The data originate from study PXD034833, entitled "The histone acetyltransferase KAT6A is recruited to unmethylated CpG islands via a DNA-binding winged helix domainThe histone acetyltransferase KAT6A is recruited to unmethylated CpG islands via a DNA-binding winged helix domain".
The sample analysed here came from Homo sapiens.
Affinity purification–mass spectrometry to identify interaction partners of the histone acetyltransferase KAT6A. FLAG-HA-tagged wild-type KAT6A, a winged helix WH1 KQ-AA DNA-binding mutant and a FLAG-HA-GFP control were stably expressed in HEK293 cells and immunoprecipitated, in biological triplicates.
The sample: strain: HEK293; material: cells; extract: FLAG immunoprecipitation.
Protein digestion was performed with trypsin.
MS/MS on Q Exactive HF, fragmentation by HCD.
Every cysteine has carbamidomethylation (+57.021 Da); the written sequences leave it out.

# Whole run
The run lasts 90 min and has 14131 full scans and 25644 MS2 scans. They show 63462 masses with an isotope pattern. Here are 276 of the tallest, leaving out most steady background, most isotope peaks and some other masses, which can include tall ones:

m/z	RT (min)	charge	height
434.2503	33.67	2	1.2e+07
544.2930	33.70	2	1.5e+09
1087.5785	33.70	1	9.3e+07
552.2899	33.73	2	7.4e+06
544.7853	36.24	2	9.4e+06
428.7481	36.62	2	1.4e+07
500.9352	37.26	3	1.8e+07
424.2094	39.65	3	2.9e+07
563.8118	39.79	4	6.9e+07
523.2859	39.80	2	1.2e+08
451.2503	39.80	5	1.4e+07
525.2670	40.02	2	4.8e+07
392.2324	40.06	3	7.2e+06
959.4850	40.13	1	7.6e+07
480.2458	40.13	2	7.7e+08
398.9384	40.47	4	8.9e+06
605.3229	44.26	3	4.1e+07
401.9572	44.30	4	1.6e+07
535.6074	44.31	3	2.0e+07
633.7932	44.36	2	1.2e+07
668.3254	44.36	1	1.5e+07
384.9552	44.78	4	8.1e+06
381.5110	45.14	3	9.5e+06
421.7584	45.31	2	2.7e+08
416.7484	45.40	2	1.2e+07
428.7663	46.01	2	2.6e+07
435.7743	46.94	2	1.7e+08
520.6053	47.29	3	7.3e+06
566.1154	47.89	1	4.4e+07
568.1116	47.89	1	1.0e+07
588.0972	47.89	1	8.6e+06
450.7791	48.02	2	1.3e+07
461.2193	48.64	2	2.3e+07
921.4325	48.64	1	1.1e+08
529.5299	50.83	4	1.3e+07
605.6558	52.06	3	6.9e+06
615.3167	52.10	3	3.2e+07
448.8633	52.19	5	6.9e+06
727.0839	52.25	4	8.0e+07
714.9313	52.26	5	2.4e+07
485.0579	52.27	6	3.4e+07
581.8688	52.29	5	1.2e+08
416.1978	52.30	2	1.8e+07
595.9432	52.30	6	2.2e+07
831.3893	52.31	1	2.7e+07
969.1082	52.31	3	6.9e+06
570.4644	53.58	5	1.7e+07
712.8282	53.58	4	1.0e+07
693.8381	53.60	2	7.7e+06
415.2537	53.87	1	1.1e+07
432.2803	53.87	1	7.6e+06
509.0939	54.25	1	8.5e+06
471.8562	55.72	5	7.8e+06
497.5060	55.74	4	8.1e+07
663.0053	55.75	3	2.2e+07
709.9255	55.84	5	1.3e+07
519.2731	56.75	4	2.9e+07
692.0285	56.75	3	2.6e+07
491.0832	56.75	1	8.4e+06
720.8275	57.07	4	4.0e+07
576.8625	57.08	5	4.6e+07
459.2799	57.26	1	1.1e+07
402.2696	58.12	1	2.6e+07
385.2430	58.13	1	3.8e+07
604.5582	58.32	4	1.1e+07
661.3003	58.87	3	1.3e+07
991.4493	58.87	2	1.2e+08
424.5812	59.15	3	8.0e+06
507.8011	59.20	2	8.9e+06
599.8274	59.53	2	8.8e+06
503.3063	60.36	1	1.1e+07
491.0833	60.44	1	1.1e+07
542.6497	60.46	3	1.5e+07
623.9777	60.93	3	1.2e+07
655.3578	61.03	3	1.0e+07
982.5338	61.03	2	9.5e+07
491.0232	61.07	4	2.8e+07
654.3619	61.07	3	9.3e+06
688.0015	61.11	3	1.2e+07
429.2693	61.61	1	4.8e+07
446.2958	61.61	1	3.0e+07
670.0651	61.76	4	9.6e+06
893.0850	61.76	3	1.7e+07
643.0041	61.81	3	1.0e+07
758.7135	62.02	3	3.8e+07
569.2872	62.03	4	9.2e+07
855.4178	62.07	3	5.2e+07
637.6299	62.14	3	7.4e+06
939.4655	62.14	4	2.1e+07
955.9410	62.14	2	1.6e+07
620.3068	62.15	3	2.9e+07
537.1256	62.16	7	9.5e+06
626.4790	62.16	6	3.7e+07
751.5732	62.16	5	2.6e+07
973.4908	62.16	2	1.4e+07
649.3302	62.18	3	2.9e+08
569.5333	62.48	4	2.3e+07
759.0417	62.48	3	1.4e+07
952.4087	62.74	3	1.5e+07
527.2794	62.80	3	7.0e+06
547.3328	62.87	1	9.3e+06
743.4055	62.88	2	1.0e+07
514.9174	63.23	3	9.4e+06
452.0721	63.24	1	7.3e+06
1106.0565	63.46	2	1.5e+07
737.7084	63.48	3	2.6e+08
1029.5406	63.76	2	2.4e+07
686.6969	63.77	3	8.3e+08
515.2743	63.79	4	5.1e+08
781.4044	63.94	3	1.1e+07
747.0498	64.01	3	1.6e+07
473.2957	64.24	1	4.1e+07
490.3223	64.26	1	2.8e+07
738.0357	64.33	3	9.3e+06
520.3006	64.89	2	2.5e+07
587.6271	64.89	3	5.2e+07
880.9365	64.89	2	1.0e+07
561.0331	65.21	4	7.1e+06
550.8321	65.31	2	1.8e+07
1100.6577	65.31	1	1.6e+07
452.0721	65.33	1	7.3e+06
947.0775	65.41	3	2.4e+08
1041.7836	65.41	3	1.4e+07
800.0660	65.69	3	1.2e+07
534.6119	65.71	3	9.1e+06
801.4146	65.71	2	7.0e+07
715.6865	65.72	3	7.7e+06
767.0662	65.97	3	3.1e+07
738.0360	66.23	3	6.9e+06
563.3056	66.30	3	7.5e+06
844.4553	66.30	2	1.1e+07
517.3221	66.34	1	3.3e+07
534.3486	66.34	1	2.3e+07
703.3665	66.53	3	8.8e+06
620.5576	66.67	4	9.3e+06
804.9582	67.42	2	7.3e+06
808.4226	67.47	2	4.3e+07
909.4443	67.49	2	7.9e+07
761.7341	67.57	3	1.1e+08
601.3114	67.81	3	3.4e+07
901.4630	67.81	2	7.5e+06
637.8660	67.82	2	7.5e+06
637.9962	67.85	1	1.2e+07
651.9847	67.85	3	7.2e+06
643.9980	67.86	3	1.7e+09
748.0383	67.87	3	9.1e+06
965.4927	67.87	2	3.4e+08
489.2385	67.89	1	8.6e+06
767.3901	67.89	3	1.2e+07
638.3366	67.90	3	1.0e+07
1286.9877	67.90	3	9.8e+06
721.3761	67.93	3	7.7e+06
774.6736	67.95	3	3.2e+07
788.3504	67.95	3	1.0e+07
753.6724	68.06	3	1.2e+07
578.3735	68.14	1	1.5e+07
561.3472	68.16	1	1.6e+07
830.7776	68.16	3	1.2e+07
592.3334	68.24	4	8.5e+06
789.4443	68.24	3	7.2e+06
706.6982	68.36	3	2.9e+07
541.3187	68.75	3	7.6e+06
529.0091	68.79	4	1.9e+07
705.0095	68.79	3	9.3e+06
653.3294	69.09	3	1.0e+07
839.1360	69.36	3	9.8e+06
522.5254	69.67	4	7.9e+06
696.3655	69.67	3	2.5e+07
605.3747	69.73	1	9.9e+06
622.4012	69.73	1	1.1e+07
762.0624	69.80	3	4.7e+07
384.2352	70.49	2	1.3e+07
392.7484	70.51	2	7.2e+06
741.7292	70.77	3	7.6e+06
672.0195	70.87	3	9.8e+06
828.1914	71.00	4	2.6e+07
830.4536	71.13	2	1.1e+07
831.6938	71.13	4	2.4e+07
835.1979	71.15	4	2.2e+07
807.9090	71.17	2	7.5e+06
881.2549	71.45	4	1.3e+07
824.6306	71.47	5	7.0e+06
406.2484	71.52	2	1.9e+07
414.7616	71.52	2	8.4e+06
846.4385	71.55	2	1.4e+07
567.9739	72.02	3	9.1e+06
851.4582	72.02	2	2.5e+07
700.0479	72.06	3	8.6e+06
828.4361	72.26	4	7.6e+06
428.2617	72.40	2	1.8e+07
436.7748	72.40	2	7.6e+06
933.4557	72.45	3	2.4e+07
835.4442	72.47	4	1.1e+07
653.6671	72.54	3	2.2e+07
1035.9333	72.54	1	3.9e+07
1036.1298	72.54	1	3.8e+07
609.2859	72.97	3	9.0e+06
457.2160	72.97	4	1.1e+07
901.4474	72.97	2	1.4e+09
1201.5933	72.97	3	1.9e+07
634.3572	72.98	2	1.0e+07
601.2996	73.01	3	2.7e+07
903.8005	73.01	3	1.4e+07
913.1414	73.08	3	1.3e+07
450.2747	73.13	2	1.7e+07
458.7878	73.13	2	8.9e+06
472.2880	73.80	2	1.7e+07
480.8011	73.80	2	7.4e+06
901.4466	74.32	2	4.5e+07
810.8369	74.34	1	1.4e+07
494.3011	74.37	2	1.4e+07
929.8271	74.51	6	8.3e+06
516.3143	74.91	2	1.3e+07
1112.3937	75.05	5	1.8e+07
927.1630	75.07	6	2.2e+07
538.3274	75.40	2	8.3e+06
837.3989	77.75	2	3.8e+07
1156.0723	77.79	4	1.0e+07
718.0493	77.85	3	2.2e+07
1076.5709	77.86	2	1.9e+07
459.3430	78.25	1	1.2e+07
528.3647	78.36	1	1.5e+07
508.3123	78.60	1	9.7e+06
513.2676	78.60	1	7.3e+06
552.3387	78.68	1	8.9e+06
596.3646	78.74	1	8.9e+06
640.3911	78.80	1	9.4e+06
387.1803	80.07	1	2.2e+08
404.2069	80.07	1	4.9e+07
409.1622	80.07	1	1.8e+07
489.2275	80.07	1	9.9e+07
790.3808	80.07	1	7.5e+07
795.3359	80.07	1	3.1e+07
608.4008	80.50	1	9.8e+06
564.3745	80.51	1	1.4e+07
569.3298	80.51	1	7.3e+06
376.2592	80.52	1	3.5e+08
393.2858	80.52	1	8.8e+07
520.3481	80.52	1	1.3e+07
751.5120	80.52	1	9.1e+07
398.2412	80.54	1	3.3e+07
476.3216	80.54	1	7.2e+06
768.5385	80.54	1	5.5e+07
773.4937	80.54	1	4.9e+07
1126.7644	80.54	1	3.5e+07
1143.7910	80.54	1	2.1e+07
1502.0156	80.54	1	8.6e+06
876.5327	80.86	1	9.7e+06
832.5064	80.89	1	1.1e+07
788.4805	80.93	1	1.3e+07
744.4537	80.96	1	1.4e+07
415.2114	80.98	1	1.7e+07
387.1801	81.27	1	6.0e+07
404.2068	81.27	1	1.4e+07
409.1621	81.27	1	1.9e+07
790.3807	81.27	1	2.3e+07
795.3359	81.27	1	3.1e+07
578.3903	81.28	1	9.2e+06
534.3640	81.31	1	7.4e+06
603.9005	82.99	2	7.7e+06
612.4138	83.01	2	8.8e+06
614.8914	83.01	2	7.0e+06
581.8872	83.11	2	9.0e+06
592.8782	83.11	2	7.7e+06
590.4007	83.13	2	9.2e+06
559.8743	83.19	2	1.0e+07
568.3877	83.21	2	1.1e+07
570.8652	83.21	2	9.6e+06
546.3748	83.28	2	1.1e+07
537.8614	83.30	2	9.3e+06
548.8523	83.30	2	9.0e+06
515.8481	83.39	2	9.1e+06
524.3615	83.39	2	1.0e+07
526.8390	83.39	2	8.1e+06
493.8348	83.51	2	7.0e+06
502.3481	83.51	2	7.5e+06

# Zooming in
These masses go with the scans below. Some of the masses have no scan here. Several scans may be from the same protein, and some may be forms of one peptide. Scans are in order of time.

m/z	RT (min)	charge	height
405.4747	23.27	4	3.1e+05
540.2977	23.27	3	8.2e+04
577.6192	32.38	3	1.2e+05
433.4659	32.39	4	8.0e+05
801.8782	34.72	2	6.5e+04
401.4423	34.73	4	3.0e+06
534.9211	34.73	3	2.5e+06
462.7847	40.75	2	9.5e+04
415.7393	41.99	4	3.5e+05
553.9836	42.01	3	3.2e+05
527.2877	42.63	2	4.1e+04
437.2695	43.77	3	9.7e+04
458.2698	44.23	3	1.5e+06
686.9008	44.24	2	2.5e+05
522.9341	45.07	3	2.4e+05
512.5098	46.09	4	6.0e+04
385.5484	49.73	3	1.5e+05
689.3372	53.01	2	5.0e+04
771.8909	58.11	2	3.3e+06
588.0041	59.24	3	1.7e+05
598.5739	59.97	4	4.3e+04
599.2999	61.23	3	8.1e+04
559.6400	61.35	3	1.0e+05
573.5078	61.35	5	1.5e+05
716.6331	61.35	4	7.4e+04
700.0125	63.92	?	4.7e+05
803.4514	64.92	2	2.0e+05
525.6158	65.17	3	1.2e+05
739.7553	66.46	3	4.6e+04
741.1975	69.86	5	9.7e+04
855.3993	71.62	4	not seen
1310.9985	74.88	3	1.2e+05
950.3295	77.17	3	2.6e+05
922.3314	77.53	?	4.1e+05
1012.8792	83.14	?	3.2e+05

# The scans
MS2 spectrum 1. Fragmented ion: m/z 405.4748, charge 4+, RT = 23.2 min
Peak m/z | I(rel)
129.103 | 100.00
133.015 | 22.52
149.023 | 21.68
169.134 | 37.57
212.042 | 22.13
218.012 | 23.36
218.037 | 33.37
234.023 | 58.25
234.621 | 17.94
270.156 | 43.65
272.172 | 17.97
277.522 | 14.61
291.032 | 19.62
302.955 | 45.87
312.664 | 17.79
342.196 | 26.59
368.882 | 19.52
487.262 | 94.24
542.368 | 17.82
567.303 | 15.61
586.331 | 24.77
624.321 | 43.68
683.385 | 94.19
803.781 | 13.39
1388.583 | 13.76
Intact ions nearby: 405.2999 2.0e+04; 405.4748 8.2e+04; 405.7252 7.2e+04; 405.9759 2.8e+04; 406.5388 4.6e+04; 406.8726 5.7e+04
Proposed sequence: HRSSVGPSKPVSQPR
Reliability: firm
Assignments: 272.172 -> y2, 487.262 -> y4, 586.331 -> y5, 683.385 -> y6, 342.196 -> y6^2, 234.621 -> b4^2, 567.303 -> b5, 624.321 -> b6, 312.664 -> b6^2

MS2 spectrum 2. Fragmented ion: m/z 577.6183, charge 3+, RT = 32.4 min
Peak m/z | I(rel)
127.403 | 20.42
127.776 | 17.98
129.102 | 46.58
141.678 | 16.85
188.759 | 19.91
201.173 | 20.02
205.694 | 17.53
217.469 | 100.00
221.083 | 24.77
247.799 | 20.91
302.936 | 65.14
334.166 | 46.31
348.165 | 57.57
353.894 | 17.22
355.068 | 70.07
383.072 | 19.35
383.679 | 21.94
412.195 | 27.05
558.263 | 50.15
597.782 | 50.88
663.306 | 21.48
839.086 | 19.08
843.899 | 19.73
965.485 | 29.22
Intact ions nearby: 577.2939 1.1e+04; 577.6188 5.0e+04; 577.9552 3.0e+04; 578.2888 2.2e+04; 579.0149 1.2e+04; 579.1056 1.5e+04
Proposed sequence: SRADAGHAGVSANMMKK
Reliability: good
Assignments: 965.485 -> y9, 558.263 -> b6, 348.165 -> b7^2, 383.679 -> b8^2, 412.195 -> b9^2, 597.782 -> b13^2, 663.306 -> b14^2, 129.102 -> y1-H2O

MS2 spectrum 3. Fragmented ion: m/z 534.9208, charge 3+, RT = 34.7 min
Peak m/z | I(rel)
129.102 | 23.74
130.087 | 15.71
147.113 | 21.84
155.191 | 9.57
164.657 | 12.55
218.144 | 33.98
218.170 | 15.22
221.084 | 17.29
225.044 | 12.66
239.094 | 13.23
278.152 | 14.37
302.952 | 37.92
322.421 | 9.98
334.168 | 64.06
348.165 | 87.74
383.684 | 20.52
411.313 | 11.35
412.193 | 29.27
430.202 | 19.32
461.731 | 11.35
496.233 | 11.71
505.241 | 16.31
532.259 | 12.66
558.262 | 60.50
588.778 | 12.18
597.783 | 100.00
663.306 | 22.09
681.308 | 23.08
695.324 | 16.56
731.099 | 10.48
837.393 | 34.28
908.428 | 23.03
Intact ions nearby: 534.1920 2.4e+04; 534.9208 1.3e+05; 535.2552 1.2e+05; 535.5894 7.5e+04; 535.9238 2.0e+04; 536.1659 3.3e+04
Relative to scan 2, this peptide measures about 128.09 Da lighter. Recurring here: scan 2's b6, b7^2, b8^2, b9^2, b13^2 and b14^2. Shifted by that mass: that scan's y9 to 837.393 (y8 here).
Proposed sequence: SRADAGHAGVSANMMK
Reliability: firm
Assignments: 147.113 -> y1, 278.152 -> y2, 681.308 -> y6, 837.393 -> y8, 908.428 -> y9, 430.202 -> b4, 558.262 -> b6, 695.324 -> b7, 348.165 -> b7^2, 383.684 -> b8^2, 412.193 -> b9^2, 461.731 -> b10^2, 505.241 -> b11^2, 597.783 -> b13^2, 663.306 -> b14^2, 129.102 -> y1-H2O, 130.087 -> y1-NH3, 496.233 -> b11-H2O^2, 532.259 -> b12-NH3^2, 588.778 -> b13-H2O^2

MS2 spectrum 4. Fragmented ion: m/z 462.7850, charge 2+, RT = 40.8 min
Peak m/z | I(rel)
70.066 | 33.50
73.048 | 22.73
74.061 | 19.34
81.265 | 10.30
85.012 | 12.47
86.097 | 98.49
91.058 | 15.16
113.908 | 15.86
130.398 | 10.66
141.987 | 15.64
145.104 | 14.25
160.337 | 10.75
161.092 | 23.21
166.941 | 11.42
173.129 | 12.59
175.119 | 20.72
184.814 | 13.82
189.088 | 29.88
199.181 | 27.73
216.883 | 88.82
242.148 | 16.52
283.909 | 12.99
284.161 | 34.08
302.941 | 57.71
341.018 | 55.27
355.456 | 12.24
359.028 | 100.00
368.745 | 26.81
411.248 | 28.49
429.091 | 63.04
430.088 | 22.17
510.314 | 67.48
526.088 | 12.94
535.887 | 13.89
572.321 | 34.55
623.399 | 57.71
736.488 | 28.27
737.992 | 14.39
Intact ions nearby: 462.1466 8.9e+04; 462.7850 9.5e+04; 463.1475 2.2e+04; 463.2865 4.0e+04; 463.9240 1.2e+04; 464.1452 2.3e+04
Proposed sequence: TSLIVHVR
Reliability: firm
Assignments: 175.119 -> y1, 411.248 -> y3, 510.314 -> y4, 623.399 -> y5, 736.488 -> y6, 368.745 -> y6^2, 189.088 -> b2, 284.161 -> b3-H2O, 74.061 -> a1, 161.092 -> a2, 86.097 -> L/I immonium

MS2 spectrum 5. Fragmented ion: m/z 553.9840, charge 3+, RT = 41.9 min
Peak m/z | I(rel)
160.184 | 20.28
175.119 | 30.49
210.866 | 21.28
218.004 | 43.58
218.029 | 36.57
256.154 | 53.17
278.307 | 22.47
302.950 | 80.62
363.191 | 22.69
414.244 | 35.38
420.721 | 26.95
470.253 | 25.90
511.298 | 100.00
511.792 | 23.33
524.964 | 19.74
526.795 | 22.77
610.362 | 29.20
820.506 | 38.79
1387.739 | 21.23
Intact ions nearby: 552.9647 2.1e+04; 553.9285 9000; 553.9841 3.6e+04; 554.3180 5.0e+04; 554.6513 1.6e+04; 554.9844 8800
Proposed sequence: MRKETPPPLVPPAAR
Reliability: good
Assignments: 175.119 -> y1, 414.244 -> y4, 511.298 -> y5, 256.154 -> y5^2, 610.362 -> y6, 820.506 -> y8, 420.721 -> b7^2, 363.191 -> b6-H2O^2

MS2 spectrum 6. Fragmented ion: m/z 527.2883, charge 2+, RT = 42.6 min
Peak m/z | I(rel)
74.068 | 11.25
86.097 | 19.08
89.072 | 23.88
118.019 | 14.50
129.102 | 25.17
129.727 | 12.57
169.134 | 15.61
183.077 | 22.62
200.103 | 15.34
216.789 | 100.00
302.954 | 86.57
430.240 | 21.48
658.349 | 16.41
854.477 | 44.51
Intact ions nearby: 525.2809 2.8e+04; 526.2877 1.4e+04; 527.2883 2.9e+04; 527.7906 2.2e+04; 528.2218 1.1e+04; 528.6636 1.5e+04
Proposed sequence: AQPVLDPTGR
Reliability: good
Assignments: 430.240 -> y4, 658.349 -> y6, 854.477 -> y8, 200.103 -> b2, 183.077 -> b2-NH3, 86.097 -> L/I immonium

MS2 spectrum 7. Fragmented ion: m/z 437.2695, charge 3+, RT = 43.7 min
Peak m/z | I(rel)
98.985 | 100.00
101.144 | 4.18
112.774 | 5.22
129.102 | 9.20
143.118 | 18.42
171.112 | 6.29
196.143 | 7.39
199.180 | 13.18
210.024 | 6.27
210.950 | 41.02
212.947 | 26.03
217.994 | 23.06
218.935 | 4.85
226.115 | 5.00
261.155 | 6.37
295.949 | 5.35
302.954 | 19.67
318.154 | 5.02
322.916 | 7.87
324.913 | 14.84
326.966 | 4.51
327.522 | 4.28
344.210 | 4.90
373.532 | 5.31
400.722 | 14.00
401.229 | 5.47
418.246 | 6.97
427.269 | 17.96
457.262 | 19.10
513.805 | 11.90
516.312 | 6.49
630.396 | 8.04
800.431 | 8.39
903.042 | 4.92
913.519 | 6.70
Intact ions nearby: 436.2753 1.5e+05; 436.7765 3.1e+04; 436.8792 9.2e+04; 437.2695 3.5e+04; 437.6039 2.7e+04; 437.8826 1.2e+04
Proposed sequence: AVILIGGPQKGTR
Reliability: good
Assignments: 800.431 -> y8, 400.722 -> y8^2, 913.519 -> y9, 457.262 -> y9^2, 513.805 -> y10^2, 171.112 -> b2, 143.118 -> a2

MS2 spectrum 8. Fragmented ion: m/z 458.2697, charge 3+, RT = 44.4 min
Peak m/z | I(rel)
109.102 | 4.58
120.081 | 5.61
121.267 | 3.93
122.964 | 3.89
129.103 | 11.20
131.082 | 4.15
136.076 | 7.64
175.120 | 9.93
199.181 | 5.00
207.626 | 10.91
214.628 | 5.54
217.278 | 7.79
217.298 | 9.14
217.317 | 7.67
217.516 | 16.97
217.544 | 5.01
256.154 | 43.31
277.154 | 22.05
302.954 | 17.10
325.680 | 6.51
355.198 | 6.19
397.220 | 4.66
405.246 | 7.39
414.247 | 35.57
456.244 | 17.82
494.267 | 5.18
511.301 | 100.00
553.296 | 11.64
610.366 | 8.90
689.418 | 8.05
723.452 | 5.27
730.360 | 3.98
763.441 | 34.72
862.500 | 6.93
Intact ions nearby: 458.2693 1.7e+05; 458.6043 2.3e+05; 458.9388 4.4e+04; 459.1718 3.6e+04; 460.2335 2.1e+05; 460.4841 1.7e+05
Compared with scan 5, this peptide measures about 287.14 Da lighter. Recurring here: scan 5's y1, y4, y5, y5^2 and y6. Shifted by that mass, divided by the ion's charge: scan 5's b7^2 to 277.154 (b5^2 here).
Proposed sequence: KETPPPLVPPAAR
Reliability: firm
Assignments: 175.120 -> y1, 414.247 -> y4, 207.626 -> y4^2, 511.301 -> y5, 256.154 -> y5^2, 610.366 -> y6, 723.452 -> y7, 456.244 -> b4, 553.296 -> b5, 277.154 -> b5^2, 325.680 -> b6^2, 763.441 -> b7, 862.500 -> b8, 397.220 -> y4-NH3, 494.267 -> y5-NH3

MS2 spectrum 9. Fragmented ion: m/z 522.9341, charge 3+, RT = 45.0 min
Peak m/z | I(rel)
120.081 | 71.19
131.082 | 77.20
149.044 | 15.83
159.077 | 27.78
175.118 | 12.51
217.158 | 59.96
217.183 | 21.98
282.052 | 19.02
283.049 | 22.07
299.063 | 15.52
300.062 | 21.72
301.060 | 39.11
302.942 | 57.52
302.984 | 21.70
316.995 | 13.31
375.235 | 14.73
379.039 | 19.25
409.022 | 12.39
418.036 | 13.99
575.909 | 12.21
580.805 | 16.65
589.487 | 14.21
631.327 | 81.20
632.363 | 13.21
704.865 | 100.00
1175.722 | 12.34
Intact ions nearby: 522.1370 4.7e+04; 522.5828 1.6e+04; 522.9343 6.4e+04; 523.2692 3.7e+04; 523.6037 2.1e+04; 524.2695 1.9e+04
Proposed sequence: SAFTERDAGSGLVTR
Reliability: good
Assignments: 175.118 -> y1, 375.235 -> y3, 632.363 -> y6, 580.805 -> y11^2, 631.327 -> y12^2, 704.865 -> y13^2, 159.077 -> b2, 131.082 -> a2, 120.081 -> F immonium

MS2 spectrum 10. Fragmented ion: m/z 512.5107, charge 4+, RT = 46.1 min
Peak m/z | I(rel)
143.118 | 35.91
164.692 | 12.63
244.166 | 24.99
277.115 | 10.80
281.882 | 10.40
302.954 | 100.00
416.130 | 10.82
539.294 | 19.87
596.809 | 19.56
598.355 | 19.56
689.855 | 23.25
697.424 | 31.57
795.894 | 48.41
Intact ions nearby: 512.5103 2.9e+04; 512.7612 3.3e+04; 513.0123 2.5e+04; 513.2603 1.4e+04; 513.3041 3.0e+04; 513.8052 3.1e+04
Proposed sequence: AVASQPDSVDAAERAEKFR
Reliability: tentative
Assignments: 539.294 -> y9^2, 596.809 -> y10^2, 689.855 -> y12^2, 795.894 -> y14^2, 143.118 -> a2

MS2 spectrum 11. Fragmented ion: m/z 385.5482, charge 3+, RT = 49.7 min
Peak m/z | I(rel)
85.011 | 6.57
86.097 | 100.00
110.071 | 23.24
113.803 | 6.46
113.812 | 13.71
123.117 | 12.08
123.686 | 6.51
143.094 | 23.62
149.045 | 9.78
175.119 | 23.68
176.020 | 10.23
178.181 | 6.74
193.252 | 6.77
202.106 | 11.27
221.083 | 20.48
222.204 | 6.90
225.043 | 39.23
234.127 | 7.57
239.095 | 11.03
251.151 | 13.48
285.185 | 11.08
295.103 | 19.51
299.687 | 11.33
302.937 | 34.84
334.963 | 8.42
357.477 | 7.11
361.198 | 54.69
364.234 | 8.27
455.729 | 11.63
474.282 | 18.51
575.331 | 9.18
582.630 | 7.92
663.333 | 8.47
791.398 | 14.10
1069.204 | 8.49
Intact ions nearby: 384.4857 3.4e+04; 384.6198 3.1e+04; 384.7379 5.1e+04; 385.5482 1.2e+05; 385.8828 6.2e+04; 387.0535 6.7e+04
Proposed sequence: ILHTDTIWR
Reliability: firm
Assignments: 175.119 -> y1, 361.198 -> y2, 474.282 -> y3, 575.331 -> y4, 791.398 -> y6, 364.234 -> b3, 455.729 -> y7-H2O^2, 251.151 -> internal-LH, 86.097 -> L/I immonium, 110.071 -> H immonium

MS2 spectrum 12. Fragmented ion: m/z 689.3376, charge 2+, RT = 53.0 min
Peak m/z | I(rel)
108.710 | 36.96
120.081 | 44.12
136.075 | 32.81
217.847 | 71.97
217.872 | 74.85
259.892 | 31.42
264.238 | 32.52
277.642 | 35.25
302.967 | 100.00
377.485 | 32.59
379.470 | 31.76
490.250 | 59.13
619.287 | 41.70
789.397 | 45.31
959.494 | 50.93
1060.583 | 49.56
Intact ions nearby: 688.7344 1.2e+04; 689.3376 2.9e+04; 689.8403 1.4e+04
Proposed sequence: STETGLAVEMPSR
Reliability: good
Assignments: 490.250 -> y4, 619.287 -> y5, 789.397 -> y7, 959.494 -> y9

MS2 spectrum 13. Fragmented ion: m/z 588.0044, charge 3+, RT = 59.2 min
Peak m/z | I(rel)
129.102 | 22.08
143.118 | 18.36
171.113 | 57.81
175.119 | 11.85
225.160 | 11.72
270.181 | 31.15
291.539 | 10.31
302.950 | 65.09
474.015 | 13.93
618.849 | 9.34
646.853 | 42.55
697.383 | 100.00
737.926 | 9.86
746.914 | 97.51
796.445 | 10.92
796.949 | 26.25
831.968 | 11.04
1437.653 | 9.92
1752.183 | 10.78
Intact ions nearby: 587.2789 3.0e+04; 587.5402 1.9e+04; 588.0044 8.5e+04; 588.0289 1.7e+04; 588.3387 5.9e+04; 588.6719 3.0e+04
Proposed sequence: VAVVTGSTSGIGFAIARR
Reliability: good
Assignments: 175.119 -> y1, 646.853 -> y13^2, 697.383 -> y14^2, 746.914 -> y15^2, 796.445 -> y16^2, 831.968 -> y17^2, 171.113 -> b2, 270.181 -> b3, 143.118 -> a2

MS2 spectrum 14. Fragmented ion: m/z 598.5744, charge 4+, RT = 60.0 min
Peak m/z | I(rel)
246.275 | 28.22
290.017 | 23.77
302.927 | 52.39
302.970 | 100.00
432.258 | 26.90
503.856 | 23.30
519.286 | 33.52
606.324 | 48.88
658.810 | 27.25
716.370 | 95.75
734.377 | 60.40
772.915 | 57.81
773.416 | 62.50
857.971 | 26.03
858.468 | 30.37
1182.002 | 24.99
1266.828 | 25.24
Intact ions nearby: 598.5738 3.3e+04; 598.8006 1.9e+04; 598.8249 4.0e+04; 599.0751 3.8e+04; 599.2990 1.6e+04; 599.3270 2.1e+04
Proposed sequence: QLEAARYRSDGALLLGASSLSGR
Reliability: good
Assignments: 432.258 -> y4, 519.286 -> y5, 606.324 -> y6, 734.377 -> y8, 716.370 -> b13^2, 772.915 -> b14^2, 857.971 -> b16^2, 773.416 -> b14^2 iso1, 858.468 -> b16^2 iso1

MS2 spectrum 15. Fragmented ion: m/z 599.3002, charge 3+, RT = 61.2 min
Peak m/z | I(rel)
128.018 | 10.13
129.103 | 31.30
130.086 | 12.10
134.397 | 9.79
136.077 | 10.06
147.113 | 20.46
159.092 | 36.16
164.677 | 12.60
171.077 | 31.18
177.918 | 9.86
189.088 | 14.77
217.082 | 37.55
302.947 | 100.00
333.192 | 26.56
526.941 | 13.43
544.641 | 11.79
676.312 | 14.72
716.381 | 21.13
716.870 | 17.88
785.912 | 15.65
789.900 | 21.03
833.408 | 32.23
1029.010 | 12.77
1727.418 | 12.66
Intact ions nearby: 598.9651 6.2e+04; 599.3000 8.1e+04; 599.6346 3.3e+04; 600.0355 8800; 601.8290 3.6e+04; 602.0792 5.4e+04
Proposed sequence: TDFSKVFHGNESLWK picked at isotope +1
Reliability: good
Assignments: 147.113 -> y1, 333.192 -> y2, 833.408 -> y7, 716.381 -> y12^2, 789.900 -> y13^2, 526.941 -> y13^3, 217.082 -> b2, 129.103 -> y1-H2O, 130.086 -> y1-NH3, 189.088 -> a2, 159.092 -> W immonium

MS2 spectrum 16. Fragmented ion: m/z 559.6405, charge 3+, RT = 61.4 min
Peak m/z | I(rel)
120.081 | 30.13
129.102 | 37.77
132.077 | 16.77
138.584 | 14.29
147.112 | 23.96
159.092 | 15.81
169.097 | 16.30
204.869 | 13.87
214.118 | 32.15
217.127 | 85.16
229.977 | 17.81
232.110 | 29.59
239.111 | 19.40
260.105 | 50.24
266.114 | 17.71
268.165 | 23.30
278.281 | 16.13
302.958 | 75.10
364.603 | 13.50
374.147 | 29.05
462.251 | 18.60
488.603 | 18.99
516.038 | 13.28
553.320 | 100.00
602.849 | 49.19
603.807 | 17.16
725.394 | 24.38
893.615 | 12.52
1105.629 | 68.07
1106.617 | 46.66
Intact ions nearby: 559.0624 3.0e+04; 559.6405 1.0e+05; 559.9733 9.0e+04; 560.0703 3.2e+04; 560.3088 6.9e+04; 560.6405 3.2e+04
Proposed sequence: VNCVVPGIIKTDFSK
Reliability: good
Assignments: 147.112 -> y1, 725.394 -> y6, 1105.629 -> y10, 553.320 -> y10^2, 602.849 -> y11^2, 488.603 -> y13^3, 214.118 -> b2, 374.147 -> b3, 129.102 -> y1-H2O, 268.165 -> internal-PGI, 120.081 -> F immonium

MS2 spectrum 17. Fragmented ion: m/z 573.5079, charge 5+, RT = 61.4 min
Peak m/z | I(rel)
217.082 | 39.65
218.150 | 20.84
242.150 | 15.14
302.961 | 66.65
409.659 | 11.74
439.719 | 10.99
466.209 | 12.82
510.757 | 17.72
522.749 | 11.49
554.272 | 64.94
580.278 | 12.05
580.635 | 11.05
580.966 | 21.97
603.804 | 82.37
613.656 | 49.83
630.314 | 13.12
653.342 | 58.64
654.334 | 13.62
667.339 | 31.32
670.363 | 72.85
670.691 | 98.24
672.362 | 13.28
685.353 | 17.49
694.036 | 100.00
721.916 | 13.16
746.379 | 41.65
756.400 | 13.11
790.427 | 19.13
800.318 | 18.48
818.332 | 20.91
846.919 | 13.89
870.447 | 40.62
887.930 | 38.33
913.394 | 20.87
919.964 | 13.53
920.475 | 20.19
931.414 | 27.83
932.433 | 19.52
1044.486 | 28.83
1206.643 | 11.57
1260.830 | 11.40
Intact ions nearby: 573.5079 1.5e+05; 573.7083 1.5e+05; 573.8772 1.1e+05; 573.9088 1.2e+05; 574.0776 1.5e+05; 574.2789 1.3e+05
Proposed sequence: LQGEGLSVAGIVCHVGKAEDREQLVAK
Reliability: good
Assignments: 218.150 -> y2, 672.362 -> y12^2, 790.427 -> y14^2, 870.447 -> y15^2, 580.635 -> y15^3, 919.964 -> y16^2, 613.656 -> y16^3, 670.363 -> y18^3, 694.036 -> y19^3, 242.150 -> b2, 685.353 -> b7, 667.339 -> b7-H2O, 580.966 -> y15^3 iso1

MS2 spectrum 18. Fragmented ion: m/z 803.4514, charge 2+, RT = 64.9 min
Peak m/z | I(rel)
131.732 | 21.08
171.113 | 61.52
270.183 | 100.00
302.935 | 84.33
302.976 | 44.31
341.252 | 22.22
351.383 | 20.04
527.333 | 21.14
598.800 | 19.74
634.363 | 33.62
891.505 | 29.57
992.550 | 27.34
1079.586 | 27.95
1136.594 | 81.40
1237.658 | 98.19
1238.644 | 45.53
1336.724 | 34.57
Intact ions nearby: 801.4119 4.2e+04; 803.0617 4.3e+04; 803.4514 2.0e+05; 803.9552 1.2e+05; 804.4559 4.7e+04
Proposed sequence: VAVVTGSTSGIGFAIAR
Reliability: firm
Assignments: 634.363 -> y6, 891.505 -> y9, 992.550 -> y10, 1079.586 -> y11, 1136.594 -> y12, 1237.658 -> y13, 1336.724 -> y14, 171.113 -> b2, 270.183 -> b3

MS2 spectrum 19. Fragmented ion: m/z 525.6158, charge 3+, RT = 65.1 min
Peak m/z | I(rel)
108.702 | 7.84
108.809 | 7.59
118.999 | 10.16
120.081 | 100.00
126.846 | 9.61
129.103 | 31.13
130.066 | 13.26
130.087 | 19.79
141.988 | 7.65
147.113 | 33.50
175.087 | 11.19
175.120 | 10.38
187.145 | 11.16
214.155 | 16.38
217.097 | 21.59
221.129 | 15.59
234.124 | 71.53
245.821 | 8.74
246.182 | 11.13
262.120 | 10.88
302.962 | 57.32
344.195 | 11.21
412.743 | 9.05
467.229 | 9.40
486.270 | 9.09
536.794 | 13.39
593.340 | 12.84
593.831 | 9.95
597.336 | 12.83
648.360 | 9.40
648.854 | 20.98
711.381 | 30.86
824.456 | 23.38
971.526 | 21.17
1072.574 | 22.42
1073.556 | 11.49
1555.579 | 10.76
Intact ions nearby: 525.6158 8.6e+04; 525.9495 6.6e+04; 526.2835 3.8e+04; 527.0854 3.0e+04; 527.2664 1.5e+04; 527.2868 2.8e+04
Proposed sequence: NFQLTFLNHDVVK
Reliability: firm
Assignments: 147.113 -> y1, 246.182 -> y2, 597.336 -> y5, 711.381 -> y6, 824.456 -> y7, 412.743 -> y7^2, 971.526 -> y8, 486.270 -> y8^2, 1072.574 -> y9, 536.794 -> y9^2, 593.340 -> y10^2, 262.120 -> b2, 129.103 -> y1-H2O, 130.087 -> y1-NH3, 648.360 -> y11-H2O^2, 648.854 -> y11-NH3^2, 234.124 -> a2, 120.081 -> F immonium

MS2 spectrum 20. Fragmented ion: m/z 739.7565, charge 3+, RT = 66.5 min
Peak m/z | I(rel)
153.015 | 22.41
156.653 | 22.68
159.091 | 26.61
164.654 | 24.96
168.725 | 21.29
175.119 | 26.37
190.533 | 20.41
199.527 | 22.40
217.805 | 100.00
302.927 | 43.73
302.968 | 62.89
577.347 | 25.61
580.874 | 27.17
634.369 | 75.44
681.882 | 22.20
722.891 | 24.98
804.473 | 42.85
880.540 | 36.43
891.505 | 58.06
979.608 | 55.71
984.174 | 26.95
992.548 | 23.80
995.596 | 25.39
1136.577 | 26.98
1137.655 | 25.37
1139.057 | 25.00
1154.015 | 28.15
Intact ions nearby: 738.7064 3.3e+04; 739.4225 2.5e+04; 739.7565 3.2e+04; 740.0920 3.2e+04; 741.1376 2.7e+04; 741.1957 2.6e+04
Proposed sequence: GVLANRVAVVTGSTSGIGFAIAR picked at isotope +1
Reliability: good
Assignments: 175.119 -> y1, 577.347 -> y5, 634.369 -> y6, 804.473 -> y8, 891.505 -> y9, 992.548 -> y10, 880.540 -> b9, 979.608 -> b10

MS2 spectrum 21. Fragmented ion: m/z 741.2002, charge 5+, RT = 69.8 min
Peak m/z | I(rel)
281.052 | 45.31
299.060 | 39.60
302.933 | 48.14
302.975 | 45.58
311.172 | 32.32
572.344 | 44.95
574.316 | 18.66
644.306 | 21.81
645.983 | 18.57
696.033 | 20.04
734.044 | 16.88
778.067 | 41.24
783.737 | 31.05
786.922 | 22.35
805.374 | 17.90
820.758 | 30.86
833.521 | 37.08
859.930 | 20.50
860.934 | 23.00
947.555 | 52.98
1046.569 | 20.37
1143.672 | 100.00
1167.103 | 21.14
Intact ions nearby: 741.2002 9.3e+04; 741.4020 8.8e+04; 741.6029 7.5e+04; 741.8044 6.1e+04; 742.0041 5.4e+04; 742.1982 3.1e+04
Proposed sequence: IQHGWKEGNGPVTQWKGTVLDQVPVNPSLYLIK
Reliability: tentative
Assignments: 833.521 -> y7, 947.555 -> y8, 1143.672 -> y10, 572.344 -> y10^2, 859.930 -> b15^2, 778.067 -> b21^3, 820.758 -> b22^3, 311.172 -> internal-PVN

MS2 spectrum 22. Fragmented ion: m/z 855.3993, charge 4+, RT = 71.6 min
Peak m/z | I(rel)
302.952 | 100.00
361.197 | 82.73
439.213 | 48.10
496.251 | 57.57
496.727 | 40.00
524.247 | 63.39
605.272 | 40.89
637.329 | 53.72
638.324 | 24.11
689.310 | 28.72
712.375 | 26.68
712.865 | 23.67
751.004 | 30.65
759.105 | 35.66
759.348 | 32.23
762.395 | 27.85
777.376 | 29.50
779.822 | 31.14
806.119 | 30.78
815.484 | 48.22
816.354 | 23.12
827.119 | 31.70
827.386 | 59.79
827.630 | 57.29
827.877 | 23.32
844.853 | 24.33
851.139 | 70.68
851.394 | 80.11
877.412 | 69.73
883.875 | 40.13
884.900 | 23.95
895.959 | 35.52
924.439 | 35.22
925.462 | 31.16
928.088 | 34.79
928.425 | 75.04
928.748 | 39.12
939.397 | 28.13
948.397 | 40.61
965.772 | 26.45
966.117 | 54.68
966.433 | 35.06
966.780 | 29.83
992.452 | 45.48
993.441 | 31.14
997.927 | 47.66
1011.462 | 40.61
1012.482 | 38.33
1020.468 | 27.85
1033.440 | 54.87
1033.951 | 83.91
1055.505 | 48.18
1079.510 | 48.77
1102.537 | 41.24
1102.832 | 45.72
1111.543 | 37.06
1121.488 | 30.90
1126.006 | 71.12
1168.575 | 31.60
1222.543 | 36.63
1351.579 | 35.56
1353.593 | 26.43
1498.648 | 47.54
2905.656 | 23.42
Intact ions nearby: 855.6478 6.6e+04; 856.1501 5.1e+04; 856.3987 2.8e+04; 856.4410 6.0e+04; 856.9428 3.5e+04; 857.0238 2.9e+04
Proposed sequence: ISDAHLADTMIGKAVEHMFETEDGSKDEWR
Reliability: firm
Assignments: 361.197 -> y2, 605.272 -> y4, 877.412 -> y7, 439.213 -> y7^2, 992.452 -> y8, 496.727 -> y8^2, 1121.488 -> y9, 1222.543 -> y10, 1351.579 -> y11, 1498.648 -> y12, 883.875 -> y14^2, 948.397 -> y15^2, 997.927 -> y16^2, 1033.440 -> y17^2, 689.310 -> y17^3, 1126.006 -> y19^2, 751.004 -> y19^3, 928.088 -> y24^3, 965.772 -> y25^3, 1011.462 -> y26^3, 524.247 -> b5, 637.329 -> b6, 924.439 -> b9, 1168.575 -> b11, 712.865 -> b14^2, 762.395 -> b15^2, 939.397 -> y15-H2O^2, 496.251 -> a5, 851.139 -> precursor-NH3^4, 851.394 -> precursor-NH3^4 iso1, 928.425 -> y24^3 iso1

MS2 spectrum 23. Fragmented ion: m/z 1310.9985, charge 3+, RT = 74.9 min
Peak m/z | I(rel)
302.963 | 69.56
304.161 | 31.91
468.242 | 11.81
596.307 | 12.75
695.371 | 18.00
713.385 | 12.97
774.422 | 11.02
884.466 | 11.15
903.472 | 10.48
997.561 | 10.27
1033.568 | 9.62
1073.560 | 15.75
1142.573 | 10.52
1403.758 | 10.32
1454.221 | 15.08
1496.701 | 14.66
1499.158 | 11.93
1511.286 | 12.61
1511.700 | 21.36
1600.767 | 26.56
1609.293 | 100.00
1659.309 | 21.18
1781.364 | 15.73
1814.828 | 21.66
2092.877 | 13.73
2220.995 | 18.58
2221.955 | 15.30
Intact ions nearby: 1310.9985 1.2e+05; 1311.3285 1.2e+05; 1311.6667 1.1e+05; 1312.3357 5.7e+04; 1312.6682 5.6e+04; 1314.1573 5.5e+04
Proposed sequence: GTVLDQVPVNPSLYLIKYDGFDCVYGLELNKDER picked at isotope +1
Reliability: tentative
Assignments: 304.161 -> y2, 774.422 -> y6, 1073.560 -> y9, 1814.828 -> y15, 2220.995 -> y18, 1454.221 -> y24^2, 1609.293 -> y27^2, 713.385 -> b7, 1600.767 -> y27-NH3^2, 468.242 -> b5-H2O, 596.307 -> b6-H2O, 695.371 -> b7-H2O

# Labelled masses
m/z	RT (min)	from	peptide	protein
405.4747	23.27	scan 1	HRSSVGPSKPVSQPR	SPIN1
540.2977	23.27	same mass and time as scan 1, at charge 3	HRSSVGPSKPVSQPR	SPIN1
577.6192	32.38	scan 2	SRADAGHAGVSANMMKK	SPIN1
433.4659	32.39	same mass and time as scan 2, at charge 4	SRADAGHAGVSANMMKK	SPIN1
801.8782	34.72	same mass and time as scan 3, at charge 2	SRADAGHAGVSANMMK	SPIN1
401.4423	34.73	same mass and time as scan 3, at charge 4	SRADAGHAGVSANMMK	SPIN1
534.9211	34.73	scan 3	SRADAGHAGVSANMMK	SPIN1
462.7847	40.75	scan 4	TSLIVHVR	ZNF146 (or a close relative)
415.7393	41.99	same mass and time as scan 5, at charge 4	MRKETPPPLVPPAAR	WDR77
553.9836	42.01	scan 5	MRKETPPPLVPPAAR	WDR77
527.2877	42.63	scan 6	AQPVLDPTGR	RTEL1
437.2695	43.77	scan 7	AVILIGGPQKGTR	GMPPA
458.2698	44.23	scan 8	KETPPPLVPPAAR	WDR77
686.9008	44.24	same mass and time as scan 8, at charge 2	KETPPPLVPPAAR	WDR77
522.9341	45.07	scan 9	SAFTERDAGSGLVTR	ALG1
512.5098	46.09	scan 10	AVASQPDSVDAAERAEKFR (uncertain)	PANK4, if the peptide is right
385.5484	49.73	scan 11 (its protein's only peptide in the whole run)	ILHTDTIWR	FBXO31 (rests on one peptide)
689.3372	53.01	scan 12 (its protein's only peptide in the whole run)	STETGLAVEMPSR	RIMS4 (rests on one peptide)
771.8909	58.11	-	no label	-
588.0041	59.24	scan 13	VAVVTGSTSGIGFAIARR	DHRS2
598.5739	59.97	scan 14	QLEAARYRSDGALLLGASSLSGR	WDR77
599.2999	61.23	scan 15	TDFSKVFHGNESLWK picked at isotope +1	DHRS2
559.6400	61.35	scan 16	VNCVVPGIIKTDFSK	DHRS2
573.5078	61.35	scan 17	LQGEGLSVAGIVCHVGKAEDREQLVAK	DHRS2
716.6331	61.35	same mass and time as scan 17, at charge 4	LQGEGLSVAGIVCHVGKAEDREQLVAK	DHRS2
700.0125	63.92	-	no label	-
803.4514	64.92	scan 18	VAVVTGSTSGIGFAIAR	DHRS2
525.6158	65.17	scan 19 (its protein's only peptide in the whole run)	NFQLTFLNHDVVK	ZDBF2 (rests on one peptide)
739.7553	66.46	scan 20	GVLANRVAVVTGSTSGIGFAIAR picked at isotope +1	DHRS2
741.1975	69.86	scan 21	IQHGWKEGNGPVTQWKGTVLDQVPVNPSLYLIK (uncertain)	SPIN1, if the peptide is right
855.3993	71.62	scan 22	ISDAHLADTMIGKAVEHMFETEDGSKDEWR	SPIN1
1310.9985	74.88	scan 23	GTVLDQVPVNPSLYLIKYDGFDCVYGLELNKDER picked at isotope +1 (uncertain)	SPIN1, if the peptide is right
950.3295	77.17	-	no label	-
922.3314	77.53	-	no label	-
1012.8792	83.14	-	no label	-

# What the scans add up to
- Scans 1, 2, 3 and 22: 4 peptides of Spindlin-1 (SPIN1, Q9Y657). These scans cover residues 13-29, 36-50 and 123-152 of its 262 residues. Scans 21 and 23 may belong here too.
- Scans 5, 8 and 14: 3 peptides of Methylosome protein WDR77 (WDR77, Q9BQA1). These scans cover residues 1-15 and 30-52 of its 342 residues.
- Scans 13, 15, 16, 17, 18 and 20: 6 peptides of Dehydrogenase/reductase SDR family member 2, mitochondrial (DHRS2, Q13268). These scans cover residues 32-55, 80-106 and 210-234 of its 280 residues.